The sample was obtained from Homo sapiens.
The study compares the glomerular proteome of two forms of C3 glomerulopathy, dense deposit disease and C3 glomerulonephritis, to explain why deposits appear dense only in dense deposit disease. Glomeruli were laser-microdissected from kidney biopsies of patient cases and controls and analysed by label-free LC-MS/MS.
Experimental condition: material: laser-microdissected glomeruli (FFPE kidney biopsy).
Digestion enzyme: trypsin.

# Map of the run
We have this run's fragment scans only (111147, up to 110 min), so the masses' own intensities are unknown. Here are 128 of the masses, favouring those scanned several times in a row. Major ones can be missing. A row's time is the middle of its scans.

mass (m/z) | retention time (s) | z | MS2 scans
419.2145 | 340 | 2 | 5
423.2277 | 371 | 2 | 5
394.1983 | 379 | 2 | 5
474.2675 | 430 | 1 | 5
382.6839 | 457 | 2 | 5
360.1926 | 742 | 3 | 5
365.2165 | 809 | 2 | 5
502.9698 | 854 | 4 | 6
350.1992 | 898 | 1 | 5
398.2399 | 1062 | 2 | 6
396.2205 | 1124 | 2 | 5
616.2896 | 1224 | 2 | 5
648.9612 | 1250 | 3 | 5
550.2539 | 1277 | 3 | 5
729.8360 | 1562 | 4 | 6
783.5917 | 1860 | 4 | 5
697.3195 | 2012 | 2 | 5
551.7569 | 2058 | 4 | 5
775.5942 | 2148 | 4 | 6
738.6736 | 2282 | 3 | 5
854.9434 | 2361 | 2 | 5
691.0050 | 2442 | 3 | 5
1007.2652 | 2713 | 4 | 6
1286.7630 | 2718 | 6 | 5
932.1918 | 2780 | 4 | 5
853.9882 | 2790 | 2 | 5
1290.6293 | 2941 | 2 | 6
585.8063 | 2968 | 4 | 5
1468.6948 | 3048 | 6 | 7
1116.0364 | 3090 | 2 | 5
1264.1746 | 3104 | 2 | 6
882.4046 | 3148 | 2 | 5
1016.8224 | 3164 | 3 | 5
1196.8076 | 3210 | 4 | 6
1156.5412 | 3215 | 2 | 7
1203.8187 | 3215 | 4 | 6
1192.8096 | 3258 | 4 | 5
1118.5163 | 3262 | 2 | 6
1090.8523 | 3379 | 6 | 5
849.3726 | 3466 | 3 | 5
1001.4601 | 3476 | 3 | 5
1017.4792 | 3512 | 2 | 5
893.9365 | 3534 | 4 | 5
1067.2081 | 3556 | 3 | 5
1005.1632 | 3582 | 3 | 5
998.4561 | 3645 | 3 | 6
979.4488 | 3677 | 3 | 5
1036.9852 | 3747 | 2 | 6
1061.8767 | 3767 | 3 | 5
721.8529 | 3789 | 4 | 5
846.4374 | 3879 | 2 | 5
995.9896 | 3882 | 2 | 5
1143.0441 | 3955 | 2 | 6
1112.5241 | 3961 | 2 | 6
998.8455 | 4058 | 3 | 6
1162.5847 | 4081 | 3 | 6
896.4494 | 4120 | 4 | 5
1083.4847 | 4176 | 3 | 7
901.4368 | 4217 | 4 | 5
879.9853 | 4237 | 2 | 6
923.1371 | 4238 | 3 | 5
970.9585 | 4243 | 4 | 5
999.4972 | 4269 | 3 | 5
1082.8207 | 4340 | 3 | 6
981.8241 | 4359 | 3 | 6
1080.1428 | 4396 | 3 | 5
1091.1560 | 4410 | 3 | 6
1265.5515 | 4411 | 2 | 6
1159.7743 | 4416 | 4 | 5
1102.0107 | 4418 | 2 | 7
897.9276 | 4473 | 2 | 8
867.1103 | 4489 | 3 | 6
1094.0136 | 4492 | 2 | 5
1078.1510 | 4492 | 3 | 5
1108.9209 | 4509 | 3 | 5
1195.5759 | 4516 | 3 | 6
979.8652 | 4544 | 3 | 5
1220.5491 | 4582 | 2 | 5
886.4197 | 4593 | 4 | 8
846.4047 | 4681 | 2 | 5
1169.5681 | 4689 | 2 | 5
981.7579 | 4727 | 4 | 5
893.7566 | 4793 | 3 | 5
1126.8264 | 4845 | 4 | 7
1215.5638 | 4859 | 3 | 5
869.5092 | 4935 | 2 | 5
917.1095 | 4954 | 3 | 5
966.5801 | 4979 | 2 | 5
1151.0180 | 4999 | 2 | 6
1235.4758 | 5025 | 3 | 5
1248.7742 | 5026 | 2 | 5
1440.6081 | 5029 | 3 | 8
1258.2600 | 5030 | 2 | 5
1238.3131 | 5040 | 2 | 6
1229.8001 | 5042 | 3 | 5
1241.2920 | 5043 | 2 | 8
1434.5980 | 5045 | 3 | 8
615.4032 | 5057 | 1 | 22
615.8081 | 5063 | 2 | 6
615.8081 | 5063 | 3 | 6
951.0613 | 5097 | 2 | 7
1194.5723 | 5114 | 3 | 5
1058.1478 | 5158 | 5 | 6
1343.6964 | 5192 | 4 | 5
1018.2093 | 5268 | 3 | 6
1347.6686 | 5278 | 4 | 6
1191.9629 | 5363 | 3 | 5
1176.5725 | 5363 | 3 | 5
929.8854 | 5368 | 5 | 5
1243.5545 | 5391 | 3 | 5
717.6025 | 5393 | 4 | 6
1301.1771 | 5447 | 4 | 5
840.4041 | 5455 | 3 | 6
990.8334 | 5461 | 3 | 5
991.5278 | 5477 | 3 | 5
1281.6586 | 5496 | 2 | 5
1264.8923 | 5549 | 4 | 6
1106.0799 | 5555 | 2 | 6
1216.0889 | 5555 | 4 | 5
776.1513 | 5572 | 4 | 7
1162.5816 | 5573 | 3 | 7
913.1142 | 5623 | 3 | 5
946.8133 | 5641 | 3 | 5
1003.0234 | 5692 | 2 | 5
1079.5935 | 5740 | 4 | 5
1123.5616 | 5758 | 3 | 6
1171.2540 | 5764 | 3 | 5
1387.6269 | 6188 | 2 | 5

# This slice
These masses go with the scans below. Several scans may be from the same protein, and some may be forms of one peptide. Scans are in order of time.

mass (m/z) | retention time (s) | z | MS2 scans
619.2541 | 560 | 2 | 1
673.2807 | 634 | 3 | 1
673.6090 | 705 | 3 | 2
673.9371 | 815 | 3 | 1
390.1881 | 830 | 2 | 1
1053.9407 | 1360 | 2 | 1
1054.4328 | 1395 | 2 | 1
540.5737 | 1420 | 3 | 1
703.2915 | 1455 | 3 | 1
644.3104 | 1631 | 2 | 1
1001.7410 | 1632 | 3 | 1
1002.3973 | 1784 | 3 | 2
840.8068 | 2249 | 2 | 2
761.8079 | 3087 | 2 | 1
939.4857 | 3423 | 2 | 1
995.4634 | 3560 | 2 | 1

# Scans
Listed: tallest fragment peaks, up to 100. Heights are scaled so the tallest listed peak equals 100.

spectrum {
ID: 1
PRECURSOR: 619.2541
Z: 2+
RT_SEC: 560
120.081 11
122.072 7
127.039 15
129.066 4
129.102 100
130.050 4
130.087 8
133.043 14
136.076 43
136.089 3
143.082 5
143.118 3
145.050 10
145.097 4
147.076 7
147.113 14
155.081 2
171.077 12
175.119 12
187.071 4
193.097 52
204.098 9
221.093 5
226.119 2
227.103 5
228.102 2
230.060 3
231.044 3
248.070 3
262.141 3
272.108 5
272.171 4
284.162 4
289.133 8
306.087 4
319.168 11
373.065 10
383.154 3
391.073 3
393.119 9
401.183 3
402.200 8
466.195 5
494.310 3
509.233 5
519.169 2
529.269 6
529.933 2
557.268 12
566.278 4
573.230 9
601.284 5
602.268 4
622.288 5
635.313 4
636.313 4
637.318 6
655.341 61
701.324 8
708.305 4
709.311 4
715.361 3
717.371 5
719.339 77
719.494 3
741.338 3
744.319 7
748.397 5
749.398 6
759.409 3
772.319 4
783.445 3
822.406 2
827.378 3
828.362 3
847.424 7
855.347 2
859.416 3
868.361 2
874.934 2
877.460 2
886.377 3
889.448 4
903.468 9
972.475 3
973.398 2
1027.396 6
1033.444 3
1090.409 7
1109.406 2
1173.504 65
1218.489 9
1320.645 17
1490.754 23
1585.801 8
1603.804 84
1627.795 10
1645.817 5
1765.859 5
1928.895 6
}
Identified fragments: y1-H2O at 129.10 | y1-NH3 at 130.09 | imm C(cam) at 133.04 | y1 at 147.11 | b2 at 231.04 | y2 at 262.14 | b3-H2O at 373.07 | b3 at 391.07 | y4-CH4SO at 402.20 | y4 at 466.20 | b4 at 519.17 | y6 at 622.29 | y7-CH4SO at 655.34 | y7-H2O at 701.32 | y7 at 719.34 | a7 at 744.32 | b7 at 772.32 | y8 at 847.42 | b8-CH4SO at 855.35 | b10-CH4SO at 1027.40
Leading candidate: C(pyrocam)SC(cam)KPGVM(ox)GDK - low

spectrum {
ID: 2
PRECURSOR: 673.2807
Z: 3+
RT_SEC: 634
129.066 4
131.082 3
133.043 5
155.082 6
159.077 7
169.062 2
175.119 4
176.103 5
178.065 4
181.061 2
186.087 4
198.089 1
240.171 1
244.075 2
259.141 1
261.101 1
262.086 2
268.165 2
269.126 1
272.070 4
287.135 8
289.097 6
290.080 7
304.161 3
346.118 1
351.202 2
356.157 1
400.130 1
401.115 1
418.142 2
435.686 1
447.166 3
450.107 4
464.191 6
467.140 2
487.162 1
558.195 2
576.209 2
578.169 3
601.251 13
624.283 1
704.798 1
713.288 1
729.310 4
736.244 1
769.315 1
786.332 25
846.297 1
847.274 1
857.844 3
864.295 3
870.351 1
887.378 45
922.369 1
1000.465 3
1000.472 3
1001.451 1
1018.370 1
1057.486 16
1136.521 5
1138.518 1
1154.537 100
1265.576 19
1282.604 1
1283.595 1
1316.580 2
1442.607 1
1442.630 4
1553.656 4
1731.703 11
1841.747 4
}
Identified fragments: a2 at 131.08 | imm C(cam) at 133.04 | internal PG at 155.08 | b2 at 159.08 | y1 at 175.12 | internal GQ at 186.09 | a3 at 259.14 | internal QC(cam)-CO at 261.10 | internal C(cam)E-CO at 262.09 | internal PGI at 268.17 | b3-H2O at 269.13 | internal C(cam)E-H2O at 272.07 | b3 at 287.14 | internal QC(cam) at 289.10 | internal C(cam)E at 290.08 | y2 at 304.16 | internal GQC(cam) at 346.12 | y5-H2O++ at 356.16 | internal QC(cam)E-H2O at 400.13 | internal QC(cam)E at 418.14 | b4 at 447.17 | y3 at 464.19 | b5-H2O at 558.20 | b5 at 576.21 | internal QC(cam)EC(cam) at 578.17 | y4 at 601.25 | y5 at 729.31 | b6 at 736.24 | y6 at 786.33 | b7-NH3 at 847.27 | b15++ at 857.84 | b7 at 864.30 | y7-NH3 at 870.35 | y7 at 887.38 | b16++ at 922.37 | y8 at 1000.47 | b9 at 1018.37 | y9 at 1057.49 | y10-H2O at 1136.52 | y10 at 1154.54 | y11-NH3 at 1265.58 | y11 at 1282.60 | y12 at 1442.63 | y13-H2O at 1553.66 | y14 at 1731.70 | y15-H2O at 1841.75
Leading candidate: TGQC(cam)EC(cam)QPGITGQHC(cam)ER - very high

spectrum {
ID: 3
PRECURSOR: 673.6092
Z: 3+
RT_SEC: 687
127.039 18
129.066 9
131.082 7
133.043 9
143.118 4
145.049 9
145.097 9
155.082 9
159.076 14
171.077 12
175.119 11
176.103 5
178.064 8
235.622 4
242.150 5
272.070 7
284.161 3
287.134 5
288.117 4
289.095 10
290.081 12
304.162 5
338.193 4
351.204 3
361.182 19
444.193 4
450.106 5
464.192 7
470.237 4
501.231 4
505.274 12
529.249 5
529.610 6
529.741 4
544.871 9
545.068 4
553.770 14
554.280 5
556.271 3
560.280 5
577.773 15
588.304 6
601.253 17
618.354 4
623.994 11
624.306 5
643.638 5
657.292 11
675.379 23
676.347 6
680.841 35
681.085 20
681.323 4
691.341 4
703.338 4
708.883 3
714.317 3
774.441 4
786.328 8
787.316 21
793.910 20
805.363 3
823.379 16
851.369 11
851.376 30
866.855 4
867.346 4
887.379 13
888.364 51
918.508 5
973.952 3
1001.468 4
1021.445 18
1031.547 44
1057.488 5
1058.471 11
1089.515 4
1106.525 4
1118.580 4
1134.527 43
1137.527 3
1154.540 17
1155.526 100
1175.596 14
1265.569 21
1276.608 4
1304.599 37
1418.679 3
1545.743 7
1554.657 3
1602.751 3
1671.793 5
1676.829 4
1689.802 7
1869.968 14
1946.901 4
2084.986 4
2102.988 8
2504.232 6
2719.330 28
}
Relative to scan 2, the neutral mass is about 0.99 Da heavier. Recurring here: scan 2's y1, y2, y3, y4, y6, y7, y9 and y10. Shifted by that mass: scan 2's b3 to 288.12.
Identified fragments: a2 at 131.08 | imm C(cam) at 133.04 | b2 at 159.08 | y1 at 175.12 | y2-NH3 at 287.13 | b3 at 288.12 | y2 at 304.16 | y7++ at 444.19 | y3 at 464.19 | y9++ at 529.25 | y10++ at 577.77 | y4 at 601.25 | y6 at 786.33 | y7 at 887.38 | y9 at 1057.49 | y10-NH3 at 1137.53 | y10 at 1154.54 | y11-NH3 at 1265.57 | y13-NH3 at 1554.66
Leading candidate: TGQ(deam)C(cam)EC(cam)QPGITGQHC(cam)ER - low; else TGQC(cam)EC(cam)Q(deam)PGITGQHC(cam)ER - very low

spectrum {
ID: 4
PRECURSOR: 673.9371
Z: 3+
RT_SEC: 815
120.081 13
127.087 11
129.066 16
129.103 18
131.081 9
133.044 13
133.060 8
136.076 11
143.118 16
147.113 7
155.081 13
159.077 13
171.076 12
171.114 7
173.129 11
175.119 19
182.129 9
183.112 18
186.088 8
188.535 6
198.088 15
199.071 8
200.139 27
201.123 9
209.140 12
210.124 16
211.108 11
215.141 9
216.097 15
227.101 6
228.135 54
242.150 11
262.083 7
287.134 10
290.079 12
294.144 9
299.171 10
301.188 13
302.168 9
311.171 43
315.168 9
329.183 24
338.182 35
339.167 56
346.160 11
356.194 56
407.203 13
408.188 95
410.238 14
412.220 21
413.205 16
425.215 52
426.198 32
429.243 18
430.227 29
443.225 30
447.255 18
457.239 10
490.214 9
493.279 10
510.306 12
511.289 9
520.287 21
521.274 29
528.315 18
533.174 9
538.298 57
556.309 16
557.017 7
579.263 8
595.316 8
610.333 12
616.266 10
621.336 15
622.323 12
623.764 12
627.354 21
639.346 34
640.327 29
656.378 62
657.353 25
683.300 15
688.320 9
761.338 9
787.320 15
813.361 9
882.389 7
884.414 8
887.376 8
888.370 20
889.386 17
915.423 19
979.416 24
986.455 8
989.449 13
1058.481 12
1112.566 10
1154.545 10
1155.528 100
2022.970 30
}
Against scan 2, the neutral mass is about 1.97 Da heavier. Recurring here: scan 2's b2, b3 and y1.
Identified fragments: a2 at 131.08 | imm C(cam) at 133.04 | b2 at 159.08 | y1 at 175.12 | b3 at 287.13 | y6 at 787.32 | y7 at 888.37 | y9 at 1058.48 | y10 at 1155.53
Leading candidate: TGQC(cam)EC(cam)Q(deam)PGITGQ(deam)HC(cam)ER - low; else TGQ(deam)C(cam)EC(cam)QPGITGQ(deam)HC(cam)ER - very low

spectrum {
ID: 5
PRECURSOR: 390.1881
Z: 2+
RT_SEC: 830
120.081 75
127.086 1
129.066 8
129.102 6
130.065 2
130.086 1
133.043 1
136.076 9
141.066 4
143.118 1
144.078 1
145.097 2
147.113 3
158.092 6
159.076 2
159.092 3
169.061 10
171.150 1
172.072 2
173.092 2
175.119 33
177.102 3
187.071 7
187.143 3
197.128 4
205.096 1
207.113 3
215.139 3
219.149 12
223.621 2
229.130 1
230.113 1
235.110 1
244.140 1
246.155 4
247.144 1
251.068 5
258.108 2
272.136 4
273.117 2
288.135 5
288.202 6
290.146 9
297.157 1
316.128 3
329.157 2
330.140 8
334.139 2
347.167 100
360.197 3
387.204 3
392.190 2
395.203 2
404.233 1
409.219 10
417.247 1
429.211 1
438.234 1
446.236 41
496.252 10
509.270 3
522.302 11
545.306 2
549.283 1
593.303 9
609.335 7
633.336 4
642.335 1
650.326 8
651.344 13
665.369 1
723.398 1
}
Identified fragments: imm F at 120.08 | y1-NH3 at 158.09 | a2 at 159.08 | b2-H2O at 169.06 | y1 at 175.12 | internal GF-CO at 177.10 | b2 at 187.07 | internal GF at 205.10 | internal FV-CO at 219.15 | y4++ at 223.62 | internal FV at 247.14 | y2-H2O at 272.14 | y2-NH3 at 273.12 | y2 at 290.15 | y5++ at 297.16 | b3-H2O at 316.13 | y3-H2O at 329.16 | y3-NH3 at 330.14 | b3 at 334.14 | y3 at 347.17 | y4-NH3 at 429.21 | y4 at 446.24 | y5 at 593.30 | y6 at 650.33
Leading candidate: EGFVGN(deam)R - very high

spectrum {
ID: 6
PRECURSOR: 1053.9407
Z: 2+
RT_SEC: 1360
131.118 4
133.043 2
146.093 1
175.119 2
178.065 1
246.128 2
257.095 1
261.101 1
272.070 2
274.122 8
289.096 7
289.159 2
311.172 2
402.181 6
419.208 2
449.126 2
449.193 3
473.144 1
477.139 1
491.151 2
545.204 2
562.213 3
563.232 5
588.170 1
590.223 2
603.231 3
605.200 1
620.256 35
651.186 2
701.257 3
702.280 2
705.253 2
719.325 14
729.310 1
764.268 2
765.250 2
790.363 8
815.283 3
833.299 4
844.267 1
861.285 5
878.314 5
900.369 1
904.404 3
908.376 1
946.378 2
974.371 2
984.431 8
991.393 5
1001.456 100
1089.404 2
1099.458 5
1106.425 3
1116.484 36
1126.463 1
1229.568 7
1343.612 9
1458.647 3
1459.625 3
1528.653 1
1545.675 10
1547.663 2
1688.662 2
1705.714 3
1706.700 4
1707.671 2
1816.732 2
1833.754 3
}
Identified fragments: imm C(cam) at 133.04 | y1 at 175.12 | a2 at 246.13 | internal C(cam)Q-CO at 261.10 | b2 at 274.12 | internal C(cam)Q at 289.10 | y2 at 289.16 | b3 at 402.18 | internal C(cam)QC(cam) at 449.13 | y3 at 449.19 | internal C(cam)SDN at 477.14 | b4 at 562.21 | y4 at 563.23 | y5-NH3 at 603.23 | y5 at 620.26 | y6 at 719.33 | b6 at 764.27 | y7 at 790.36 | b7-NH3 at 861.29 | b7 at 878.31 | y8 at 904.40 | y16-H2O++ at 908.38 | b8-NH3 at 974.37 | y9-NH3 at 984.43 | b8 at 991.39 | y9 at 1001.46 | b9-NH3 at 1089.40 | y10-NH3 at 1099.46 | b9 at 1106.43 | y10 at 1116.48 | y11 at 1229.57 | y12 at 1343.61 | y13 at 1458.65 | y14-NH3 at 1528.65 | y14 at 1545.68 | y15-NH3 at 1688.66 | y15 at 1705.71 | y16-NH3 at 1816.73 | y16 at 1833.75
Leading candidate: LC(cam)QC(cam)SDNIDPNAVGNC(cam)NR - very high

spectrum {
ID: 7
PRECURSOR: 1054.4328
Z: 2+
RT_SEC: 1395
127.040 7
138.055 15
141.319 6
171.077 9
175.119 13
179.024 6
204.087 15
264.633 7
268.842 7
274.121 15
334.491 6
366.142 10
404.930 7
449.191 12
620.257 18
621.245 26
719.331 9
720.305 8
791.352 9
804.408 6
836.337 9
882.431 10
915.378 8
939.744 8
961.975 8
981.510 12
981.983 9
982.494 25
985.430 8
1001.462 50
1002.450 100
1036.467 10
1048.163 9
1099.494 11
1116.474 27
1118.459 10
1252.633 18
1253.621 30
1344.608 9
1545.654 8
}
Identified fragments: y1 at 175.12 | b2 at 274.12 | y3 at 449.19 | y5 at 621.25 | y6 at 720.31 | y7 at 791.35 | y9-NH3 at 985.43 | y9 at 1002.45 | y12 at 1344.61
Leading candidate: LC(cam)QC(cam)SDNIDPNAVGN(deam)C(cam)NR - very low

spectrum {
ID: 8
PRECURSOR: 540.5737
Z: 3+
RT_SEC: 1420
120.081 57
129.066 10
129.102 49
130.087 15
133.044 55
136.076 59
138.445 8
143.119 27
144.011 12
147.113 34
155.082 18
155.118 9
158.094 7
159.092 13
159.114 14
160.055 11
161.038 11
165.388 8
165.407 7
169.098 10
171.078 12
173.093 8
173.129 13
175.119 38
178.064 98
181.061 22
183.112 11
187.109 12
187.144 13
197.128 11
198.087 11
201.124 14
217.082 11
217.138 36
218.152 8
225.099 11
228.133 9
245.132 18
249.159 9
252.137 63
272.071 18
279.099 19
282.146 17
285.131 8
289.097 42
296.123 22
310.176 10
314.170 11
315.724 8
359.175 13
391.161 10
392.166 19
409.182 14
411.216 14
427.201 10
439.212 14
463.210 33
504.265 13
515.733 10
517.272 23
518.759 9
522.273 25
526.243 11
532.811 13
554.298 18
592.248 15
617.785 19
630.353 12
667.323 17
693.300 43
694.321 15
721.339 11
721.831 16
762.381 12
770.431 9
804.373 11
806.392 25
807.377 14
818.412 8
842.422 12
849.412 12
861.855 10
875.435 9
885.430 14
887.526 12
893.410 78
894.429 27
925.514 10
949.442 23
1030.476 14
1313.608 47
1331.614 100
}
Identified fragments: imm F at 120.08 | a1 at 133.04 | y1-NH3 at 158.09 | y1 at 175.12 | b2-NH3 at 272.07 | b2 at 289.10 | y3 at 392.17 | internal PGFH at 439.21 | y4 at 463.21 | y9++ at 515.73 | internal PGFHS at 526.24 | y5 at 592.25 | y11++ at 617.79 | y6 at 693.30 | y13-H2O++ at 721.34 | y13-NH3++ at 721.83 | y7 at 806.39 | y8 at 893.41 | y9 at 1030.48 | y12-H2O at 1313.61 | y12 at 1331.61
Leading candidate: C(cam)QPGFHSLTEAGC(cam)R - very high

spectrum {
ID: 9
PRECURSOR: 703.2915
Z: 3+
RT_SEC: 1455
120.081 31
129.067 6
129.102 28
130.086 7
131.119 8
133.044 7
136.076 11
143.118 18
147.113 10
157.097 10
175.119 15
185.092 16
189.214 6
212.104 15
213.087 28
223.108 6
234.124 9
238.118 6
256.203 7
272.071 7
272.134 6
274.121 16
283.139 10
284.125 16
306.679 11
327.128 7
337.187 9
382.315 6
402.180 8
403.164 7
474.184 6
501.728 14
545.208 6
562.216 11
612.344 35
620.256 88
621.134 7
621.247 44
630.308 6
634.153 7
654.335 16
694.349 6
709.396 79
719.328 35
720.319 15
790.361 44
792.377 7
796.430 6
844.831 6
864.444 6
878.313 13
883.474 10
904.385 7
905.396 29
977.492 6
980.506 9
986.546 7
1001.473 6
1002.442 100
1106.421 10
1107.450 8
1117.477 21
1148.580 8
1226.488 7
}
Compared with scan 6, this peptide measures about 0.99 Da heavier. Recurring here: that scan's b3, b4, b7, b9, y1, y5, y6 and y7. Moved by the same mass: scan 6's y8 to 905.40, y9 to 1002.44, y10 to 1117.48.
Identified fragments: internal VG-CO at 129.10 | imm C(cam) at 133.04 | internal VG at 157.10 | y1 at 175.12 | internal DP-CO at 185.09 | internal DP at 213.09 | y2-NH3 at 272.13 | b2 at 274.12 | internal PN(deam)A at 284.13 | b3 at 402.18 | y9++ at 501.73 | b4 at 562.22 | y5 at 620.26 | y6 at 719.33 | y7 at 790.36 | y15-H2O++ at 844.83 | b7 at 878.31 | y8 at 905.40 | y9 at 1002.44 | b9 at 1106.42 | y10 at 1117.48
Leading candidate: LC(cam)QC(cam)SDNIDPN(deam)AVGNC(cam)NR - very high

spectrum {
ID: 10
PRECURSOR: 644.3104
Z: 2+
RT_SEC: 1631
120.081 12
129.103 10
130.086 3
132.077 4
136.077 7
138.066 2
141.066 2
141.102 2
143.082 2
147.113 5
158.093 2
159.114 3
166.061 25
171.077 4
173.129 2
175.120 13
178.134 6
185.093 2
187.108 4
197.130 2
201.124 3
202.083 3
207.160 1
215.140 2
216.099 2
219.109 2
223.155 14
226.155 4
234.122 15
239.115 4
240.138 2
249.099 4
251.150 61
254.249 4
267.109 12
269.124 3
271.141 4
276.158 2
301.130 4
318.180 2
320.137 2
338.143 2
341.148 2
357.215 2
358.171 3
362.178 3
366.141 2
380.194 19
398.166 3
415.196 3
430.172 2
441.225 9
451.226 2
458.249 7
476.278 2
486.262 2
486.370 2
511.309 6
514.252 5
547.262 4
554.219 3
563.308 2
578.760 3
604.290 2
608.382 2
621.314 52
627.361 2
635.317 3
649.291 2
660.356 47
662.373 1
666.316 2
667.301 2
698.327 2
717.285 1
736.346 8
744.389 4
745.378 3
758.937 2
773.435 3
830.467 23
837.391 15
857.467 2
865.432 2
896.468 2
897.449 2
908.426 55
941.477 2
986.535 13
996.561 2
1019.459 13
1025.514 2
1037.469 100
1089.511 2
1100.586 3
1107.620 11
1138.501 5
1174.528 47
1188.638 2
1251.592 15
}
Identified fragments: imm Y at 136.08 | y1-NH3 at 158.09 | y1 at 175.12 | a2 at 223.16 | internal HE-CO at 239.12 | internal HE-H2O at 249.10 | b2 at 251.15 | internal HE at 267.11 | internal HEA-H2O at 320.14 | internal HEA at 338.14 | b3-H2O at 362.18 | b3 at 380.19 | y3-NH3 at 441.23 | b4 at 451.23 | y3 at 458.25 | y9-H2O++ at 578.76 | y4-NH3 at 604.29 | y4 at 621.31 | b6-H2O at 649.29 | b6 at 667.30 | y5 at 736.35 | y6 at 837.39 | y7 at 908.43 | y8-H2O at 1019.46 | y8 at 1037.47 | y9 at 1174.53
Leading candidate: LHEATDYPWR - very high

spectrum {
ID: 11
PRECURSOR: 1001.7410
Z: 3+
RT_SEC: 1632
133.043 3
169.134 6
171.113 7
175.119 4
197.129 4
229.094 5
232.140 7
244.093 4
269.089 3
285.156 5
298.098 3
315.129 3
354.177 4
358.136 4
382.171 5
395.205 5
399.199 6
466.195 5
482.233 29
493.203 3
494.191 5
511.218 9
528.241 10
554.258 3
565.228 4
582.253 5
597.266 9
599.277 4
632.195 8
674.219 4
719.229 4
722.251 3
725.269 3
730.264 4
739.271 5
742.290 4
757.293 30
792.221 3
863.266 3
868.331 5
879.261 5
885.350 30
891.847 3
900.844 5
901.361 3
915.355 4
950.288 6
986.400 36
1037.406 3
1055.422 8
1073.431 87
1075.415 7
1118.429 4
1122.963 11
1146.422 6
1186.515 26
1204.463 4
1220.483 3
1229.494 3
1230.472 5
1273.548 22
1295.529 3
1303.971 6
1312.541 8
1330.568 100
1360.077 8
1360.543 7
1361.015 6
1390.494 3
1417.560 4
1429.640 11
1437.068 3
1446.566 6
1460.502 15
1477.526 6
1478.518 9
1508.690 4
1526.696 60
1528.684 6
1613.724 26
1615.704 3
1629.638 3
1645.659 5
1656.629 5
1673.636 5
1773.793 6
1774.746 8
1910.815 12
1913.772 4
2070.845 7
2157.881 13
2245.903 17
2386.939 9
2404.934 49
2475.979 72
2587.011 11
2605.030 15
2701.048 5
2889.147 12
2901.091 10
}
Identified fragments: imm C(cam) at 133.04 | internal PV-CO at 169.13 | b2 at 171.11 | y1 at 175.12 | internal PV at 197.13 | internal NN at 229.09 | y2 at 232.14 | internal NE at 244.09 | b3 at 285.16 | internal C(cam)H at 298.10 | internal NEA at 315.13 | internal NNE at 358.14 | b4-NH3 at 382.17 | y3 at 395.21 | b4 at 399.20 | y4 at 482.23 | b5-NH3 at 511.22 | b5 at 528.24 | b6-NH3 at 582.25 | y5 at 597.27 | b6 at 599.28 | b13-H2O++ at 730.26 | b13++ at 739.27 | b7-NH3 at 742.29 | y6 at 757.29 | y7-NH3 at 868.33 | y7 at 885.35 | b17-NH3++ at 900.84 | b9-H2O at 915.36 | y8 at 986.40 | y9-H2O at 1055.42 | y9 at 1073.43 | y20++ at 1122.96 | y10 at 1186.52 | y22-H2O++ at 1229.49 | b11 at 1230.47 | y11 at 1273.55 | y12 at 1330.57 | b12 at 1390.49 | y13 at 1429.64 | b13-NH3 at 1460.50 | b13 at 1477.53 | b13 13C at 1478.52 | y14-H2O at 1508.69 | y14 at 1526.70 | y15 at 1613.72 | a15 at 1645.66 | b15-NH3 at 1656.63 | b15 at 1673.64 | y17 at 1910.82 | b18-NH3 at 1913.77 | y18 at 2070.85 | y19 at 2157.88 | y21-H2O at 2386.94 | y21 at 2404.93 | y22 at 2475.98 | y23-H2O at 2587.01 | y23 at 2605.03 | y24-H2O at 2701.05
Leading candidate: LGNNEAC(cam)SSC(cam)HC(cam)SPVGSLSTQC(cam)DSYGR - very high

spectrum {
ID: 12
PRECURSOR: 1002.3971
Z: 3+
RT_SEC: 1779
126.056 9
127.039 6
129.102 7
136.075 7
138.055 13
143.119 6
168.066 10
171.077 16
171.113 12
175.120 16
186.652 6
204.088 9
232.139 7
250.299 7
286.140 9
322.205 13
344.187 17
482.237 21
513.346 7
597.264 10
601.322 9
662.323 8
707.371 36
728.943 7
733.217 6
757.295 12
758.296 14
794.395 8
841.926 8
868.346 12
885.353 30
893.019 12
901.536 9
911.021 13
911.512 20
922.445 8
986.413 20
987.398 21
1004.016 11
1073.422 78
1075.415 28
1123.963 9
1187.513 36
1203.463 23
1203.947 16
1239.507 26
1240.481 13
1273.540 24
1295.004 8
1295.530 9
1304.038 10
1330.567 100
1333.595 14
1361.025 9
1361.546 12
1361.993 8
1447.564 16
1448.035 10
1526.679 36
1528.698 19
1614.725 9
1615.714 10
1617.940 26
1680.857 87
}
Against scan 11, this peptide measures about 1.97 Da heavier. Shared peaks include scan 11's y5, y6, y7, y8, y9, y11, y12 and y14.
Identified fragments: imm Y at 136.08 | a2 at 143.12 | b2 at 171.11 | y1 at 175.12 | y2 at 232.14 | b3 at 286.14 | y4 at 482.24 | y5 at 597.26 | y6 at 757.30 | y7 at 885.35 | y8 at 986.41 | y9 at 1073.42 | y11 at 1273.54 | y12 at 1330.57 | y14 at 1526.68
Leading candidate: LGN(deam)N(deam)EAC(cam)SSC(cam)HC(cam)SPVGSLSTQC(cam)DSYGR - low

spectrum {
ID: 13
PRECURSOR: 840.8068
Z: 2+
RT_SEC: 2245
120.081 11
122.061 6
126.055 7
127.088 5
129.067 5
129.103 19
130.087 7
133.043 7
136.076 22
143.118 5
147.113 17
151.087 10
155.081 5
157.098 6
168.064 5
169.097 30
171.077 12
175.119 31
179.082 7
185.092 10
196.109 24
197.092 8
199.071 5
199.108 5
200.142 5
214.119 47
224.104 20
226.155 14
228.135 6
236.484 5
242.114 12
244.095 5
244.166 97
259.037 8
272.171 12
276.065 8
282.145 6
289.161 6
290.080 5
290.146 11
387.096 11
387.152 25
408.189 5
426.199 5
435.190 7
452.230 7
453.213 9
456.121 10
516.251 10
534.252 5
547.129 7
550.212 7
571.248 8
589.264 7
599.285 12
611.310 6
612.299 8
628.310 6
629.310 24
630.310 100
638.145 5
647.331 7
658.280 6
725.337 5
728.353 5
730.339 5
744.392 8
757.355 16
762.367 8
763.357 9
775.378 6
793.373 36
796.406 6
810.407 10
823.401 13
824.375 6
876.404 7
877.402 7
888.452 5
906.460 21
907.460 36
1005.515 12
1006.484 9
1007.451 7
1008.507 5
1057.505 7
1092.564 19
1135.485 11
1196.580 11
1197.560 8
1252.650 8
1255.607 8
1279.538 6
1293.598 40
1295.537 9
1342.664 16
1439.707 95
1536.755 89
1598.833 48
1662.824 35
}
Identified fragments: imm F at 120.08 | imm C(cam) at 133.04 | imm Y at 136.08 | y1 at 175.12 | b2 at 259.04 | y2 at 289.16 | b3 at 387.10 | y3 at 452.23 | b4 at 547.13 | y4 at 599.29 | y5 at 762.37 | y6 at 876.40
Leading candidate: C(pyrocam)DQC(cam)EENYFYNR - low

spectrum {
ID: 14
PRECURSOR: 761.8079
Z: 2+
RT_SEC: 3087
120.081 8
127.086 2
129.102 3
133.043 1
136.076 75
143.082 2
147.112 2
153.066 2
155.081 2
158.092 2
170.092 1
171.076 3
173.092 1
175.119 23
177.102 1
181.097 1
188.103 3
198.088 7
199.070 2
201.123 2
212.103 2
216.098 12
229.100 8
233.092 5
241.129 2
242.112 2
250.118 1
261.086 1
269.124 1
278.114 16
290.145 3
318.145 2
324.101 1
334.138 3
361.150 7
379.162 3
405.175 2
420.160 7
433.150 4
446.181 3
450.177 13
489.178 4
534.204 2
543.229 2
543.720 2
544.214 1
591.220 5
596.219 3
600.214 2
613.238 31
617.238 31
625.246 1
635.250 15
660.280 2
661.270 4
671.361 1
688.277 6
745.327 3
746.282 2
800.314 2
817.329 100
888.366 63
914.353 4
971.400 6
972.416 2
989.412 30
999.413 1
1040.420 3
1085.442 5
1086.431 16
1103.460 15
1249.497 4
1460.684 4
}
Identified fragments: -
Leading candidate: no peptide assigned

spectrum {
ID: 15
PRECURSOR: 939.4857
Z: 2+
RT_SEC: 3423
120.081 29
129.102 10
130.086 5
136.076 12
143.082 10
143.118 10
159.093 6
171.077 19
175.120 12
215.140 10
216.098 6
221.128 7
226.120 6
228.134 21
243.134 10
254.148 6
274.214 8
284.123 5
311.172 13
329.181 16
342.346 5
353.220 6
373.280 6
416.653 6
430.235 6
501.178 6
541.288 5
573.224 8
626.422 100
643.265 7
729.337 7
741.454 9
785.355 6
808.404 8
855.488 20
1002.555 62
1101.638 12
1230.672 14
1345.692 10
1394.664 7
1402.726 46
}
Identified fragments: imm F at 120.08 | y1-H2O at 129.10 | y1-NH3 at 130.09 | imm K(ac) at 143.12 | internal NT at 216.10 | b2 at 228.13 | b3-H2O at 311.17 | b3 at 329.18 | y5 at 626.42 | y6 at 741.45 | y7 at 855.49 | y8 at 1002.56 | y9 at 1101.64 | y10 at 1230.67 | y11 at 1345.69 | y12 at 1402.73
Leading candidate: LNTFGDEVFNDPK(ac)VLK - high

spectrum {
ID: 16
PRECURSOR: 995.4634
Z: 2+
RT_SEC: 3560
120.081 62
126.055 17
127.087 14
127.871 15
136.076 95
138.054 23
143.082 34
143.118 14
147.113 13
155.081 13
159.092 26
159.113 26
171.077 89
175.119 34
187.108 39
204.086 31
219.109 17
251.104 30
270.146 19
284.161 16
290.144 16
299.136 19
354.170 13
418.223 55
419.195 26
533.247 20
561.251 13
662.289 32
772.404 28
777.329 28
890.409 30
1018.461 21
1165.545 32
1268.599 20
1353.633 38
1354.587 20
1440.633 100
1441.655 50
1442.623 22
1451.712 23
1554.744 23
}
Identified fragments: imm F at 120.08 | imm Y at 136.08 | imm W at 159.09 | a2 at 159.11 | y1 at 175.12 | b2 at 187.11 | internal YS at 251.10 | y3 at 418.22 | b4-H2O at 419.20 | y4 at 533.25 | y5 at 662.29 | y6 at 777.33 | y7 at 890.41 | y8 at 1018.46 | y9 at 1165.55 | y11 at 1353.63 | y12 at 1440.63
Leading candidate: SVYSISSTFQIDEDGWR - very high

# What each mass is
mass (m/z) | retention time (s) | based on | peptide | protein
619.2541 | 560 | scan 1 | C(pyrocam)SC(cam)KPGVM(ox)GDK (only a guess) | LAMC1, if the peptide is right
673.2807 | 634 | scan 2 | TGQC(cam)EC(cam)QPGITGQHC(cam)ER | LAMC1
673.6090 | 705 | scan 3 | TGQ(deam)C(cam)EC(cam)QPGITGQHC(cam)ER (site uncertain) | LAMC1
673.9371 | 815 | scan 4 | TGQC(cam)EC(cam)Q(deam)PGITGQ(deam)HC(cam)ER (uncertain) | LAMC1, if the peptide is right
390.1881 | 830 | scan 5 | EGFVGN(deam)R | LAMC1
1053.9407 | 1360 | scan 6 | LC(cam)QC(cam)SDNIDPNAVGNC(cam)NR | LAMC1
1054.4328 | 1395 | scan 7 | LC(cam)QC(cam)SDNIDPNAVGN(deam)C(cam)NR (only a guess) | LAMC1, if the peptide is right
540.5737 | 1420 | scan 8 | C(cam)QPGFHSLTEAGC(cam)R | LAMC1
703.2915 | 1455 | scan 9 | LC(cam)QC(cam)SDNIDPN(deam)AVGNC(cam)NR | LAMC1
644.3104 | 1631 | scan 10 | LHEATDYPWR | LAMC1
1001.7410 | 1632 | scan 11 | LGNNEAC(cam)SSC(cam)HC(cam)SPVGSLSTQC(cam)DSYGR | LAMC1
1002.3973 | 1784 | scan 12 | LGN(deam)N(deam)EAC(cam)SSC(cam)HC(cam)SPVGSLSTQC(cam)DSYGR (uncertain) | LAMC1, if the peptide is right
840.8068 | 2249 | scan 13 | C(pyrocam)DQC(cam)EENYFYNR (only a guess) | LAMC1, if the peptide is right
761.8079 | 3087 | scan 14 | not assigned | -
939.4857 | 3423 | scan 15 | LNTFGDEVFNDPK(ac)VLK | LAMC1
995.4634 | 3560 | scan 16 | SVYSISSTFQIDEDGWR | LAMC1

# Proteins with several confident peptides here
- Scans 2, 3, 5, 6, 8, 9, 10, 11, 15 and 16: 8 peptides of Laminin subunit gamma-1 (LAMC1, P11047). These scans cover residues 256-271, 389-415, 430-443, 511-527, 627-636, 827-844, 951-967 and 1005-1011 of its 1609 residues. Scans 1, 4, 7, 12 and 13 may belong here too.